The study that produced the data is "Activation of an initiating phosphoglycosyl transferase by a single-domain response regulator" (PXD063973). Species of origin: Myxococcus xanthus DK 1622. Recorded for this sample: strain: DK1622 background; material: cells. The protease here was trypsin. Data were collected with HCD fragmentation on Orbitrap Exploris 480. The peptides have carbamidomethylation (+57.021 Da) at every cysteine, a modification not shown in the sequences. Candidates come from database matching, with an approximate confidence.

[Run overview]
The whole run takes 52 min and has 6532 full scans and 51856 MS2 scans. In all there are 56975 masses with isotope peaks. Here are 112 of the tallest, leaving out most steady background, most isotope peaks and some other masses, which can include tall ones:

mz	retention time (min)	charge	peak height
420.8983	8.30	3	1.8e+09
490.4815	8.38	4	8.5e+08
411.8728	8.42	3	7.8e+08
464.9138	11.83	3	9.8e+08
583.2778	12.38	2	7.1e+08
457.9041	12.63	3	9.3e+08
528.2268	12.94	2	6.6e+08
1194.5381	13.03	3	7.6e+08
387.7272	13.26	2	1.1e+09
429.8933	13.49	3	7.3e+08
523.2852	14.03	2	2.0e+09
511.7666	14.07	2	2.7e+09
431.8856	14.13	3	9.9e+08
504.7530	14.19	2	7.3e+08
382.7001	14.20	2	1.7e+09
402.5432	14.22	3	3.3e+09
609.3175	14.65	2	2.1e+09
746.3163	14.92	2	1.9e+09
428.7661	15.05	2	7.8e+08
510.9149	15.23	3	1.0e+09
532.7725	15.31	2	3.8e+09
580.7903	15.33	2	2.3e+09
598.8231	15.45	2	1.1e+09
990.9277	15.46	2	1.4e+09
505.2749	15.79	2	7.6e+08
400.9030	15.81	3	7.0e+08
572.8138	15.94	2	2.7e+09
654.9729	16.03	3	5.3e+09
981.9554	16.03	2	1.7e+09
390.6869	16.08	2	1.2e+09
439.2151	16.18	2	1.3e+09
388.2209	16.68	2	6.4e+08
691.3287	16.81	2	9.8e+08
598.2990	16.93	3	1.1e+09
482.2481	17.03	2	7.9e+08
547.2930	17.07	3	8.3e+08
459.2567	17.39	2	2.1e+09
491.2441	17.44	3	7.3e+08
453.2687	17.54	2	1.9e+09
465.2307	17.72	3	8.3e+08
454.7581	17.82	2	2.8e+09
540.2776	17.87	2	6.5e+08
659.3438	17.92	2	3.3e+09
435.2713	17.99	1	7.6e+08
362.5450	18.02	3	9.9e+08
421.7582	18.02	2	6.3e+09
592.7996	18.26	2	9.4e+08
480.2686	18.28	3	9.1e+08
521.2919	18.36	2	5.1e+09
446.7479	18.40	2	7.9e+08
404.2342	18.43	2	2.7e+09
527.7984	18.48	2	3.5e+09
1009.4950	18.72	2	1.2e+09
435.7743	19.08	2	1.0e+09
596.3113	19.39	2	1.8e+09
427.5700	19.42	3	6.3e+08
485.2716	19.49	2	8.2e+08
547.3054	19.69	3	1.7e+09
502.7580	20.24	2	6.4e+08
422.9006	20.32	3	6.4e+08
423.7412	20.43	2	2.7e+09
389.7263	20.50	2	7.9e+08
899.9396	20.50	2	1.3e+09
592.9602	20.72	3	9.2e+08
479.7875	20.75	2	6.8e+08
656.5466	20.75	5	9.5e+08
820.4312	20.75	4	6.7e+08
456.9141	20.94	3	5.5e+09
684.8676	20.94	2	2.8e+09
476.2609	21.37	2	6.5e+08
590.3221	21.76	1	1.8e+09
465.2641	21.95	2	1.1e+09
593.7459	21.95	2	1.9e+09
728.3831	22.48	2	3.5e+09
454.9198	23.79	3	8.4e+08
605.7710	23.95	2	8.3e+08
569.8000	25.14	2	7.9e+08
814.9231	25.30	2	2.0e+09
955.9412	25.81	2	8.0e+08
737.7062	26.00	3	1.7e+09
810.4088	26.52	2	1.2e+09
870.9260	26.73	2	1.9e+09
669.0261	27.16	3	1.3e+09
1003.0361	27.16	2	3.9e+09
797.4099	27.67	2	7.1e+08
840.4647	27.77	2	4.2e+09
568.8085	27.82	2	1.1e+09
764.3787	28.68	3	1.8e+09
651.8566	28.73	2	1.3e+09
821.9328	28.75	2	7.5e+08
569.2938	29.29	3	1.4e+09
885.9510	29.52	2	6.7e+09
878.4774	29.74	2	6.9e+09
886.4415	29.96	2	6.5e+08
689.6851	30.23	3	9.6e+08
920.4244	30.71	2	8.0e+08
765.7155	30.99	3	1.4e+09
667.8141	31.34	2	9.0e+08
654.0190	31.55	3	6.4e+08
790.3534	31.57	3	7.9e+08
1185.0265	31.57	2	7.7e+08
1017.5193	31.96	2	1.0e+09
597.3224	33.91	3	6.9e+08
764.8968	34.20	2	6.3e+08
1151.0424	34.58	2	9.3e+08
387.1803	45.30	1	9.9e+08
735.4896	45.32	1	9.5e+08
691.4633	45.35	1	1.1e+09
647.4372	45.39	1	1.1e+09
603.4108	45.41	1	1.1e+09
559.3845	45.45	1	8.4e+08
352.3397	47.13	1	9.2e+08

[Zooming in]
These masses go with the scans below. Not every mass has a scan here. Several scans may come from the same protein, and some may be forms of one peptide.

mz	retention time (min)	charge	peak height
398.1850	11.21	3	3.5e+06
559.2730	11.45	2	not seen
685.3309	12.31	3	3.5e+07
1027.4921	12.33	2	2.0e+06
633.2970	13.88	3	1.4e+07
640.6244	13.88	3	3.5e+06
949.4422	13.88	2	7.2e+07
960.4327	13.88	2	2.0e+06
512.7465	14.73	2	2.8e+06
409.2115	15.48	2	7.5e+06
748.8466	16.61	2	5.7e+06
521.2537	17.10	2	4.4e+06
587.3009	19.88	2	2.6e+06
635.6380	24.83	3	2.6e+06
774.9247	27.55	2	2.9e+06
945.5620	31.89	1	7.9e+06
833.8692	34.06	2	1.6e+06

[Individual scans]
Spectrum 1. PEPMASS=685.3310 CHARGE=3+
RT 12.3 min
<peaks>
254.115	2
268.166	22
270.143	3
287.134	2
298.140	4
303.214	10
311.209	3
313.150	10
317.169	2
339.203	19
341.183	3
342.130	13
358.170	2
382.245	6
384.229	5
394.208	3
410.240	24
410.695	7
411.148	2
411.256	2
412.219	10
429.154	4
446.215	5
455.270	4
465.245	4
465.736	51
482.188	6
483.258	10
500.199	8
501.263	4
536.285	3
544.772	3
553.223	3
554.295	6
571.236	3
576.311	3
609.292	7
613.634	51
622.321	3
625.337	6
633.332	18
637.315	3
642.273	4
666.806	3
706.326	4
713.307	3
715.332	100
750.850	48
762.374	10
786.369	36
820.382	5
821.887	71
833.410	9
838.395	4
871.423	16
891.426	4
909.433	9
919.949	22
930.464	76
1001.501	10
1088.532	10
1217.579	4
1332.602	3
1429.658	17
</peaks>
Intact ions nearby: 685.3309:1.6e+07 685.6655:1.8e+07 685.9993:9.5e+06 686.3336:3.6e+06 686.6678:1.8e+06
Call: SGAPVAAAPDESAPAEGGSEKR, confident, 99%
Source protein: Protein RecA (recA, Q1DCH8)
Explained peaks: 268.166 (int APV), 298.140 (int PAE), 303.214 (y2), 313.150 (b4), 317.169 (y6++), 339.203 (int APVA), 342.130 (int PDE), 394.208 (b5-H2O), 410.240 (int PVAAA), 412.219 (b5), 465.245 (b6-H2O), 465.736 (y9++), 483.258 (b6), 500.199 (int PDESA), 536.285 (b7-H2O), 544.772 (y11++), 554.295 (b7), 576.311 (y5), 609.292 (y12++), 613.634 (y19+++), 633.332 (y6), 637.315 (y20+++), 666.806 (y13++), 706.326 (y14-H2O++), 715.332 (y14++), 750.850 (y15++), 762.374 (y7), 786.369 (y16++), 821.887 (y17++), 833.410 (y8), 871.423 (y18++), 919.949 (y19++), 930.464 (y9), 1001.501 (y10), 1088.532 (y11), 1217.579 (y12), 1332.602 (y13), 1429.658 (y14)

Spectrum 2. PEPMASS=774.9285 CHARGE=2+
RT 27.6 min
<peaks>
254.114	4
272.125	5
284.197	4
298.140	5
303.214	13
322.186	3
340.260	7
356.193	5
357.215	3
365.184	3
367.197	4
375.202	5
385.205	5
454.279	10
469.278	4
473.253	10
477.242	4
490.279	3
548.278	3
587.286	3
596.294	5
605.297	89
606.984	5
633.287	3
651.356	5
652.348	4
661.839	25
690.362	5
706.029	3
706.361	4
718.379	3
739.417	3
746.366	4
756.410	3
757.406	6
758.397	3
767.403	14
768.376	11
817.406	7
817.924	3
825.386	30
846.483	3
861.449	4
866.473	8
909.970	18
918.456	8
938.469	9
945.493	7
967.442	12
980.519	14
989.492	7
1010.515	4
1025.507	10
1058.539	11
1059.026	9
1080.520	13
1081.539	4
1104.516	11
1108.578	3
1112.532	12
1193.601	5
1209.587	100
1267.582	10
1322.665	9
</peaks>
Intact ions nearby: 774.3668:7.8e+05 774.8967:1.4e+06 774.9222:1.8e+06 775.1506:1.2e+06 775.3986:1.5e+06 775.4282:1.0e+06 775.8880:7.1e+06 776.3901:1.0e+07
Call: LIIPSSLGYGATGSGR, probable, 90%
Source protein: Peptidyl-prolyl cis-trans isomerase (MXAN_4085, Q1D510)
Explained peaks: 254.114 (int PSS-H2O), 272.125 (int PSS), 340.260 (b3), 477.242 (y5), 548.278 (y6), 587.286 (y7-H2O), 596.294 (y13-H2O++), 605.297 (y7), 661.839 (y14++), 718.379 (y15++), 825.386 (y9), 938.469 (y10), 1025.507 (y11), 1112.532 (y12), 1209.587 (y13), 1322.665 (y14)
Another precursor seems to contribute: GILYDATALEEAER (2+), giving 284.197 (b3), 375.202 (y3), 633.287 (y5), 746.366 (y6), 817.406 (y7), 918.456 (y8), 989.492 (y9), 1104.516 (y10), 1267.582 (y11)

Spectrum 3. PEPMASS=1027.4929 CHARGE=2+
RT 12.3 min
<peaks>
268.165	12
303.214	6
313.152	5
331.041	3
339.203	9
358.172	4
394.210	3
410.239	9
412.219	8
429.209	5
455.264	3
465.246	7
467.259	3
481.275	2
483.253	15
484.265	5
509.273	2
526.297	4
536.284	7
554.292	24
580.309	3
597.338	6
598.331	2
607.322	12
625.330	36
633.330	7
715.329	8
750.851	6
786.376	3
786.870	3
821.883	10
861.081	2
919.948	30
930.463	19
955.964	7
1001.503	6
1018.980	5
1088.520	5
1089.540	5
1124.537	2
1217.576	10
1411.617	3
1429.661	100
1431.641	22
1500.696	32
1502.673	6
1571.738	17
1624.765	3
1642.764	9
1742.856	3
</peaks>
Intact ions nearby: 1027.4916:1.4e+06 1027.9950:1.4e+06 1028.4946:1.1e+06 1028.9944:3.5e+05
Same neutral mass as scan 1, in a different charge state and at about the same time. Recurring here: scan 1's y11, y12, y14, y14++, y15++, y16++, y17++ and y19++.
Call: SGAPVAAAPDESAPAEGGSEKR, confident, 99%
Source protein: Protein RecA (recA, Q1DCH8)
Explained peaks: 268.165 (int APV), 303.214 (y2), 313.152 (b4), 339.203 (int APVA), 394.210 (b5-H2O), 410.239 (int PVAAA), 412.219 (b5), 455.264 (a6), 465.246 (b6-H2O), 483.253 (b6), 526.297 (a7), 536.284 (b7-H2O), 554.292 (b7), 597.338 (a8), 607.322 (b8-H2O), 625.330 (b8), 633.330 (y6), 715.329 (y14++), 750.851 (y15++), 786.376 (y16++), 821.883 (y17++), 919.948 (y19++), 930.463 (y9), 1001.503 (y10), 1018.980 (prec-NH3++), 1088.520 (y11), 1124.537 (b13), 1217.576 (y12), 1429.661 (y14), 1500.696 (y15), 1571.738 (y16), 1624.765 (y17-H2O), 1642.764 (y17)

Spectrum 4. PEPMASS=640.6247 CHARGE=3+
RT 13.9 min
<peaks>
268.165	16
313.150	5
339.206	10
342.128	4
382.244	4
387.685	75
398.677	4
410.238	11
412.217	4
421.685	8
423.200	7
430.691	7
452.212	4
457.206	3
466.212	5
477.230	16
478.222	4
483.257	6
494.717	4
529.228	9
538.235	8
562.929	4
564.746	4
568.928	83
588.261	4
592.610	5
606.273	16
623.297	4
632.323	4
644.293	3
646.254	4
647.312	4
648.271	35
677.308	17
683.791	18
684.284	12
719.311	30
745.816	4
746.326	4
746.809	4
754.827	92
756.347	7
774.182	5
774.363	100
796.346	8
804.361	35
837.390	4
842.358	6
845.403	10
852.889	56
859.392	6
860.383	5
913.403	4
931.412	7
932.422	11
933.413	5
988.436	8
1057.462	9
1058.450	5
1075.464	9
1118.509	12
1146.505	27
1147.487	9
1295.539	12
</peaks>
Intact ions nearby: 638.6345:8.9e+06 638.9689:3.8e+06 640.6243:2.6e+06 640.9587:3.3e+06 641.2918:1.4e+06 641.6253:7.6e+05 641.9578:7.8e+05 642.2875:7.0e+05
Compared with scan 1, the neutral mass is about 134.12 Da lighter. The peaks in common include that scan's b4, b5 and b6. Shifted by that mass, divided by the ion's charge: that scan's y14 to 1295.539 (y13 here), y14++ to 648.271 (y13++ here), y15++ to 683.791 (y14++ here), y16++ to 719.311 (y15++ here), y17++ to 754.827 (y16++ here).
Call: SGAPVAAAPDESAPAEGGSEK with a sodium ion in place of a proton (+21.982 Da) (unlocalised), probable, 90%
Source protein: Protein RecA (recA, Q1DCH8)
Explained peaks: 268.165 (int APV), 313.150 (b4), 339.206 (int APVA), 387.685 (y8++), 410.238 (int PVAAA), 412.217 (b5), 423.200 (y9++), 477.230 (y5), 483.257 (b6), 568.928 (y18+++), 588.261 (y6-H2O), 592.610 (y19+++), 606.273 (y6), 648.271 (y13++), 677.308 (y7), 683.791 (y14++), 719.311 (y15++), 745.816 (y16-H2O++), 754.827 (y16++), 756.347 (y8-H2O), 774.363 (y8), 804.361 (y17++), 845.403 (y9), 852.889 (y18++), 859.392 (b10), 988.436 (b11), 1057.462 (b12-H2O), 1075.464 (b12), 1118.509 (a13), 1146.505 (b13), 1295.539 (y13)

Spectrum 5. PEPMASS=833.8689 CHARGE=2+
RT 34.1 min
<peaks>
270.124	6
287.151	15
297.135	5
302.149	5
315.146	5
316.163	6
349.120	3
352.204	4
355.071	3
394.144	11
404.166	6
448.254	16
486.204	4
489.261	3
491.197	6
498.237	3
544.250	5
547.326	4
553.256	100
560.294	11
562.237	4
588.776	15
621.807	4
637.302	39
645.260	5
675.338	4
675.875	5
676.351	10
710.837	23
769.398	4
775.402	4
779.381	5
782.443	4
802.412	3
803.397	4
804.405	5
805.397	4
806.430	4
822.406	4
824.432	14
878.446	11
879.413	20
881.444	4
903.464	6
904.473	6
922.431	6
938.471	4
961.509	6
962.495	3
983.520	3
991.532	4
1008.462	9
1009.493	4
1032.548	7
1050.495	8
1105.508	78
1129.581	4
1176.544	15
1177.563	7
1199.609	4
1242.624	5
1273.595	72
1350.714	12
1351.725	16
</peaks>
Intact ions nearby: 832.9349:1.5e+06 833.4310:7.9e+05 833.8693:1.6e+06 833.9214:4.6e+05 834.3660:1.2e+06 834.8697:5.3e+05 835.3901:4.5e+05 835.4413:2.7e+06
Call: DMFPAPEGFDAWAGR, confident, 99%
Source protein: Protein nucleotidyltransferase YdiU (ydiU, Q1DDZ9)
Explained peaks: 315.146 (int WAG), 394.144 (b3), 489.261 (y4), 491.197 (b4), 544.250 (y10-H2O++), 553.256 (y10++), 560.294 (y5), 562.237 (b5), 588.776 (y11++), 637.302 (y12++), 710.837 (y13++), 879.413 (y8), 1008.462 (y9), 1105.508 (y10), 1176.544 (y11), 1273.595 (y12)

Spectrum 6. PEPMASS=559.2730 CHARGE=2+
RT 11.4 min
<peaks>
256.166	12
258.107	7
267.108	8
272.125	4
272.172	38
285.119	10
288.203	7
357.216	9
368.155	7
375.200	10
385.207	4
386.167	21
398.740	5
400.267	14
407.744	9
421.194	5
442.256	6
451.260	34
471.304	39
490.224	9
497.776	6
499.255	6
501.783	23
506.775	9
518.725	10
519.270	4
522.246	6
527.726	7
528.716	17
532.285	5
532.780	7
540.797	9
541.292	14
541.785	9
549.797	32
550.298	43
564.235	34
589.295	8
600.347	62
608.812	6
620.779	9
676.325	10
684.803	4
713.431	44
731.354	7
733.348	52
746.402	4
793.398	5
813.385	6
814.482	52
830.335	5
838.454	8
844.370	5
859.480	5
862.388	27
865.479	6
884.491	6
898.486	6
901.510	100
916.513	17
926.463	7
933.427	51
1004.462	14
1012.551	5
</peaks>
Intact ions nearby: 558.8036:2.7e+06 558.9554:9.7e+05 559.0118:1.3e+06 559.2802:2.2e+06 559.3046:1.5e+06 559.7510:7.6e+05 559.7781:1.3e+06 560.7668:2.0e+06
Call: LAAEGSVDAER, probable, 90%
Source protein: Protein nucleotidyltransferase YdiU (ydiU, Q1DDZ9)
Explained peaks: 256.166 (b3), 375.200 (y3), 385.207 (b4), 490.224 (y4), 589.295 (y5), 676.325 (y6), 733.348 (y7), 844.370 (y8-H2O), 862.388 (y8), 933.427 (y9), 1004.462 (y10)

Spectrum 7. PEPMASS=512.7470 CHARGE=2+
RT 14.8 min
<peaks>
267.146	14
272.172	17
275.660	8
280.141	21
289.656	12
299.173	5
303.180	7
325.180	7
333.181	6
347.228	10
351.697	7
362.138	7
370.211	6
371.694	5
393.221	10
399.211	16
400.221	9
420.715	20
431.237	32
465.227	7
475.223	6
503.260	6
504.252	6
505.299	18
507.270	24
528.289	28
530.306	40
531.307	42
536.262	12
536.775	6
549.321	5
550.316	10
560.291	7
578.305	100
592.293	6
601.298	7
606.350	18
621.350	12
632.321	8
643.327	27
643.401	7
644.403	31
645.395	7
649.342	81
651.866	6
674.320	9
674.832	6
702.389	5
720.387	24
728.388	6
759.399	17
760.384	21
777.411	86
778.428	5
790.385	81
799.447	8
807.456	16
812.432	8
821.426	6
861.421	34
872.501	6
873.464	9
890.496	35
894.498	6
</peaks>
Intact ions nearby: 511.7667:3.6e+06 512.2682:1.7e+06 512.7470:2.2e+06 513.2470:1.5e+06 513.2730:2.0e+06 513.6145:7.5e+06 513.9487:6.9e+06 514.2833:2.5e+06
Call: YAFDQQPR, probable, 90%
Source protein: Protein nucleotidyltransferase YdiU (ydiU, Q1DDZ9)
Explained peaks: 272.172 (y2), 528.289 (y4), 790.385 (y6), 861.421 (y7)

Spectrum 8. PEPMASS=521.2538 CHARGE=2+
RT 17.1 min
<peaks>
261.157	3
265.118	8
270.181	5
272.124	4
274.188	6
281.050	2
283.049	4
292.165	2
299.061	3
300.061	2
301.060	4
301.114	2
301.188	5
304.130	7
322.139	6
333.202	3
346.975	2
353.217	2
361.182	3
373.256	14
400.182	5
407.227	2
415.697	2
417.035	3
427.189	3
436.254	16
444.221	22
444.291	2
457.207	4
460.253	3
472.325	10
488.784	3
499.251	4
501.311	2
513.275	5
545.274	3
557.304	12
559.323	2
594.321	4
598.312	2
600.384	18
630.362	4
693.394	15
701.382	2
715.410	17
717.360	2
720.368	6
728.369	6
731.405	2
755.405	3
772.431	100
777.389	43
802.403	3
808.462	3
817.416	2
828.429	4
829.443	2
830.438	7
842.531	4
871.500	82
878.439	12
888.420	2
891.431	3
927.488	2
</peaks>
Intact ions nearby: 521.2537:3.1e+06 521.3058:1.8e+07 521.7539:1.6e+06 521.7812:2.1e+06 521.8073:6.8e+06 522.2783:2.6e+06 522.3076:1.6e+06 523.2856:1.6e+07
Call: YTGYLPDGR, confident, 99%
Source protein: Peptidyl-prolyl cis-trans isomerase (MXAN_4085, Q1D510)
Explained peaks: 265.118 (b2), 304.130 (b3-H2O), 322.139 (b3), 444.221 (y4), 557.304 (y5), 720.368 (y6), 777.389 (y7), 878.439 (y8)

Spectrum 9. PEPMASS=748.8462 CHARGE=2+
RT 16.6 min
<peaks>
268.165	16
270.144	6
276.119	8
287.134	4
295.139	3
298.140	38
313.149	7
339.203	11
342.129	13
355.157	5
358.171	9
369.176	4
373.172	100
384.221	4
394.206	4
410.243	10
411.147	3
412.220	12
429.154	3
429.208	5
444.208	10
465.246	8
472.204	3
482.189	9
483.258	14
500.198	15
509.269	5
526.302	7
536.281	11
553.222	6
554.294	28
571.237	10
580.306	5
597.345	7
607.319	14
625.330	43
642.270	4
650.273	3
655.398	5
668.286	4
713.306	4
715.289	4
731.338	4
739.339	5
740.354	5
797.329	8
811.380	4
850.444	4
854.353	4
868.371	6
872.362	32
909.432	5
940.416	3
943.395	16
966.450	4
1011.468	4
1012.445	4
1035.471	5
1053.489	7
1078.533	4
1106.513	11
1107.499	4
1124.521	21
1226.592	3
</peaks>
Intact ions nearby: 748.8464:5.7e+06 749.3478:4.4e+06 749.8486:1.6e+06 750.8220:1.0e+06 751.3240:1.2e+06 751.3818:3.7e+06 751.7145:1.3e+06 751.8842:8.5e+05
Against scan 1, this peptide measures about 557.29 Da lighter. The peaks in common include scan 1's b4, b5, b6 and b7. Shifted by that mass: that scan's y8 to 276.119 (y3 here), y9 to 373.172 (y4 here), y10 to 444.208 (y5 here), y14 to 872.362 (y9 here).
Call: SGAPVAAAPDESAPAEG, confident, 99%
Source protein: Protein RecA (recA, Q1DCH8)
Explained peaks: 268.165 (int APV), 276.119 (y3), 295.139 (b4-H2O), 298.140 (int PAE), 313.149 (b4), 339.203 (int APVA), 342.129 (int PDE), 355.157 (y4-H2O), 369.176 (int APAE), 373.172 (y4), 384.221 (a5), 394.206 (b5-H2O), 410.243 (int PVAAA), 412.220 (b5), 444.208 (y5), 465.246 (b6-H2O), 483.258 (b6), 500.198 (int PDESA), 526.302 (a7), 536.281 (b7-H2O), 554.294 (b7), 607.319 (b8-H2O), 625.330 (b8), 642.270 (y7-H2O), 854.353 (y9-H2O), 872.362 (y9), 943.395 (y10), 966.450 (b11), 1035.471 (b12-H2O), 1053.489 (b12), 1106.513 (b13-H2O), 1124.521 (b13)

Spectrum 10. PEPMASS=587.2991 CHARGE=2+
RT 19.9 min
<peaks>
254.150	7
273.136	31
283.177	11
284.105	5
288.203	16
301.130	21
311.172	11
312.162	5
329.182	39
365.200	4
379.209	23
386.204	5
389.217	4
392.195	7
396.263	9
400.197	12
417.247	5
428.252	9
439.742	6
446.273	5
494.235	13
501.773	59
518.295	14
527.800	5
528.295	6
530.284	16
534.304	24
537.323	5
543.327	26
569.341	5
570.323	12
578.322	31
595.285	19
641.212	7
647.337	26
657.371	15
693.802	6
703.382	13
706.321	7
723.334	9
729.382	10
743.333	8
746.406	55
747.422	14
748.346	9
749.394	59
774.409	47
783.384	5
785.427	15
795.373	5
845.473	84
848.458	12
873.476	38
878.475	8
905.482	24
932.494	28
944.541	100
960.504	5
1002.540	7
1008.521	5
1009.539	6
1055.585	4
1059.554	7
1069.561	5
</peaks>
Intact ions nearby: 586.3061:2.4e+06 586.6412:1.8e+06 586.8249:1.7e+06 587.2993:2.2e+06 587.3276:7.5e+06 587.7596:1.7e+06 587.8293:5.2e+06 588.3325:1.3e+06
Call: NWVAQEAISR, probable, 90%
Source protein: Protein nucleotidyltransferase YdiU (ydiU, Q1DDZ9)
Explained peaks: 273.136 (a2), 284.105 (b2-NH3), 301.130 (b2), 400.197 (b3), 446.273 (y4), 530.284 (y9++), 703.382 (y6), 774.409 (y7), 873.476 (y8), 1059.554 (y9)

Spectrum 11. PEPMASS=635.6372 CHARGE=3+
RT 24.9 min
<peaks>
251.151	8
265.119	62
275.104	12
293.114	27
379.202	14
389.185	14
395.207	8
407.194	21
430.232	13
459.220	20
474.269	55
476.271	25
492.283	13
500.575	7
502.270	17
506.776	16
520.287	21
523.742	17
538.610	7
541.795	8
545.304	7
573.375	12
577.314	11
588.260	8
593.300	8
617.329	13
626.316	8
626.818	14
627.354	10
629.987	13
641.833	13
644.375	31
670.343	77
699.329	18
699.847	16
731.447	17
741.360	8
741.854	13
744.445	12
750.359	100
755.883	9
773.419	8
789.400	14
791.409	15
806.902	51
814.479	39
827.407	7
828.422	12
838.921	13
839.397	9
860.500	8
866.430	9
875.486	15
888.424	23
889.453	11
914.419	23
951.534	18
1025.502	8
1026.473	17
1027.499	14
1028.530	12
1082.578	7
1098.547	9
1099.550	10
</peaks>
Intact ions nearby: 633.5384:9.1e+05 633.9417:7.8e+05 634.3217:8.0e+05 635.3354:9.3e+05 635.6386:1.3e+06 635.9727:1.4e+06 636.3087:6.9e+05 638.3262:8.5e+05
Call: EYLCGEAMHGLGIPTTR, confident, 99%
Source protein: Protein nucleotidyltransferase YdiU (ydiU, Q1DDZ9)
Explained peaks: 265.119 (a2), 275.104 (b2-H2O), 293.114 (b2), 474.269 (y4), 476.271 (y9++), 500.575 (y14+++), 541.795 (y10++), 577.314 (y11++), 627.354 (y6-NH3), 641.833 (y12++), 644.375 (y6), 670.343 (y13++), 741.360 (y14-H2O++), 741.854 (y14-NH3++), 750.359 (y14++), 806.902 (y15++), 814.479 (y8), 888.424 (y16++), 951.534 (y9), 1082.578 (y10)

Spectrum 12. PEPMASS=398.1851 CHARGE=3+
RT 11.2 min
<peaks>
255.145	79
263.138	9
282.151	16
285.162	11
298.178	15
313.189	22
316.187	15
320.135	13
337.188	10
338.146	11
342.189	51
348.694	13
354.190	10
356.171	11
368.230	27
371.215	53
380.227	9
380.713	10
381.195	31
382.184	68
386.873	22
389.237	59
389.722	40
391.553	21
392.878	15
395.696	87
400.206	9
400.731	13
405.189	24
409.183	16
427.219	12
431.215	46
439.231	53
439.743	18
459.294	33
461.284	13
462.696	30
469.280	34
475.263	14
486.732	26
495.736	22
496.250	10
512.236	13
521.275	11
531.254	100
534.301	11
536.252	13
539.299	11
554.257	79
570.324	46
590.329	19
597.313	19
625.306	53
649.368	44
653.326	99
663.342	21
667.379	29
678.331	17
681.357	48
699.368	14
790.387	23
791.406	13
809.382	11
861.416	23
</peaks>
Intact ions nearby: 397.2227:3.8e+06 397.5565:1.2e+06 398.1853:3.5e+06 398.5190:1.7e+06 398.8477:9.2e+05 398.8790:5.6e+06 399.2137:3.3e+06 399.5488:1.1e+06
Call: MAEAHVDYTR, confident, 99%
Source protein: Protein nucleotidyltransferase YdiU (ydiU, Q1DDZ9)
Explained peaks: 320.135 (int EAH-H2O), 338.146 (int EAH), 395.696 (y6++), 409.183 (int AEAH), 431.215 (y7++), 439.231 (y3), 486.732 (y8-H2O++), 495.736 (y8++), 531.254 (y9++), 536.252 (y4-H2O), 554.257 (y4), 653.326 (y5), 790.387 (y6), 861.416 (y7)

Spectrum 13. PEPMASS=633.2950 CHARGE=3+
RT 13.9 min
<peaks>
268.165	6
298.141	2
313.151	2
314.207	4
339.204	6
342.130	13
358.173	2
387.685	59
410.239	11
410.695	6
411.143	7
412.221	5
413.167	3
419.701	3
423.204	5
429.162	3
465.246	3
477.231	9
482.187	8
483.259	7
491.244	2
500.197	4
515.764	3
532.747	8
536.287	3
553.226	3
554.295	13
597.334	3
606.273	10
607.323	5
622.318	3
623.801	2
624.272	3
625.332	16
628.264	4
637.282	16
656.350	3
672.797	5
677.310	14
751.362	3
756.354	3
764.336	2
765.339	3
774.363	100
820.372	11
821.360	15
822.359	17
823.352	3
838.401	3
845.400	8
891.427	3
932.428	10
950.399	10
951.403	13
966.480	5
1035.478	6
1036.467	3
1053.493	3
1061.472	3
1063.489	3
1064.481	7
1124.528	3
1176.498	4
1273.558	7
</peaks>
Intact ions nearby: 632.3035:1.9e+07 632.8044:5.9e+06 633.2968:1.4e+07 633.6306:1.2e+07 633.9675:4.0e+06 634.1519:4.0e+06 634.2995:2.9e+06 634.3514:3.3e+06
Compared with scan 4, the neutral mass is about 21.99 Da lighter. Recurring here: that scan's b6, y5, y6, y7, y8, y8++, y9 and y9++. Shifted by that mass, divided by the ion's charge: scan 4's b12 to 1053.493, b13 to 1124.528, y13 to 1273.558, y13++ to 637.282, y14++ to 672.797.
Call: SGAPVAAAPDESAPAEGGSEK, confident, 99%
Source protein: Protein RecA (recA, Q1DCH8)
Explained peaks: 268.165 (int APV), 298.141 (int PAE), 313.151 (b4), 339.204 (int APVA), 342.130 (int PDE), 387.685 (y8++), 410.239 (int PVAAA), 412.221 (b5), 413.167 (int APDE), 423.204 (y9++), 429.162 (int PDES), 465.246 (b6-H2O), 477.231 (y5), 483.259 (b6), 500.197 (int PDESA), 536.287 (b7-H2O), 554.295 (b7), 597.334 (a8), 606.273 (y6), 607.323 (b8-H2O), 625.332 (b8), 637.282 (y13++), 672.797 (y14++), 677.310 (y7), 756.354 (y8-H2O), 774.363 (y8), 845.400 (y9), 932.428 (y10), 1035.478 (b12-H2O), 1053.493 (b12), 1061.472 (y11), 1124.528 (b13), 1176.498 (y12), 1273.558 (y13)

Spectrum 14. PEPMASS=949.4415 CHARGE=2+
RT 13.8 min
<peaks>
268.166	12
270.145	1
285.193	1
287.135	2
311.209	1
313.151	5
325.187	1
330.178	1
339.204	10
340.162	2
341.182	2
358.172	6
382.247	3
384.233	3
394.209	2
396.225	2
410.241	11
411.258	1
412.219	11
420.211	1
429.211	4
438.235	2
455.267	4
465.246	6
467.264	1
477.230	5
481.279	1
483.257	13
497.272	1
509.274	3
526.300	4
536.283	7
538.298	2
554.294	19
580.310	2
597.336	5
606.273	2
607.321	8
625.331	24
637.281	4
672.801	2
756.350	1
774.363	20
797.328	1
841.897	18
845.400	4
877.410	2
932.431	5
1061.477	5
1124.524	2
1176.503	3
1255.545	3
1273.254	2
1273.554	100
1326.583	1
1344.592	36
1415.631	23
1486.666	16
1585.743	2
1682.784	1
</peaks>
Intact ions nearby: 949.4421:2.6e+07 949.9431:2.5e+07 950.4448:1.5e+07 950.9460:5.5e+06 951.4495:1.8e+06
Same neutral mass as scan 13, at another charge and at about the same time. Shared peaks include that scan's y8, y9, y10, y11, y12, y13, y13++ and y14++.
Call: SGAPVAAAPDESAPAEGGSEK, confident, 99%
Source protein: Protein RecA (recA, Q1DCH8)
Explained peaks: 268.166 (int APV), 313.151 (b4), 325.187 (int GAPV), 339.204 (int APVA), 394.209 (b5-H2O), 410.241 (int PVAAA), 412.219 (b5), 420.211 (y4), 465.246 (b6-H2O), 477.230 (y5), 483.257 (b6), 526.300 (a7), 536.283 (b7-H2O), 554.294 (b7), 597.336 (a8), 606.273 (y6), 607.321 (b8-H2O), 625.331 (b8), 637.281 (y13++), 672.801 (y14++), 756.350 (y8-H2O), 774.363 (y8), 841.897 (y18++), 845.400 (y9), 877.410 (y19++), 932.431 (y10), 1061.477 (y11), 1124.524 (b13), 1176.503 (y12), 1255.545 (y13-H2O), 1273.554 (y13), 1326.583 (y14-H2O), 1344.592 (y14), 1415.631 (y15), 1486.666 (y16), 1585.743 (y17), 1682.784 (y18)

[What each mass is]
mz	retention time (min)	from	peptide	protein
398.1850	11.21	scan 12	MAEAHVDYTR	ydiU
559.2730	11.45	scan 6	LAAEGSVDAER	ydiU
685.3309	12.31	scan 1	SGAPVAAAPDESAPAEGGSEKR	recA
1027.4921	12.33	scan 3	SGAPVAAAPDESAPAEGGSEKR	recA
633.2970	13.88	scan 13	SGAPVAAAPDESAPAEGGSEK	recA
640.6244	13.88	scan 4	SGAPVAAAPDESAPAEGGSEK + a sodium ion in place of a proton (+21.982 Da) (site open)	recA
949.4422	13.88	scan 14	SGAPVAAAPDESAPAEGGSEK	recA
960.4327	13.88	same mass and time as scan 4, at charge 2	SGAPVAAAPDESAPAEGGSEK + a sodium ion in place of a proton (+21.982 Da) (site open)	recA
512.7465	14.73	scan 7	YAFDQQPR	ydiU
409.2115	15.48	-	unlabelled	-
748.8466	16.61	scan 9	SGAPVAAAPDESAPAEG	recA
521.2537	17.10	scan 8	YTGYLPDGR	Peptidyl-prolyl cis-trans isomerase (Q1D510)
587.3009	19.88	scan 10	NWVAQEAISR	ydiU
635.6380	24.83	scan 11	EYLCGEAMHGLGIPTTR	ydiU
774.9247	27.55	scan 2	LIIPSSLGYGATGSGR	Peptidyl-prolyl cis-trans isomerase (Q1D510)
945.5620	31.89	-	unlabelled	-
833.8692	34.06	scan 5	DMFPAPEGFDAWAGR	ydiU

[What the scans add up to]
- Scans 1, 3, 4, 9, 13 and 14: 3 peptides of Protein RecA (recA, Q1DCH8). These scans cover residues 335-356 of its 363 residues.
- Scans 2 and 8: 2 peptides of Peptidyl-prolyl cis-trans isomerase (MXAN_4085, Q1D510). These scans cover residues 137-145 and 184-199 of its 217 residues.
- Scans 5, 6, 7, 10, 11 and 12: 6 peptides of Protein nucleotidyltransferase YdiU (ydiU, Q1DDZ9). These scans cover residues 136-152, 287-294, 359-368, 389-403, 408-418 and 433-442 of its 488 residues.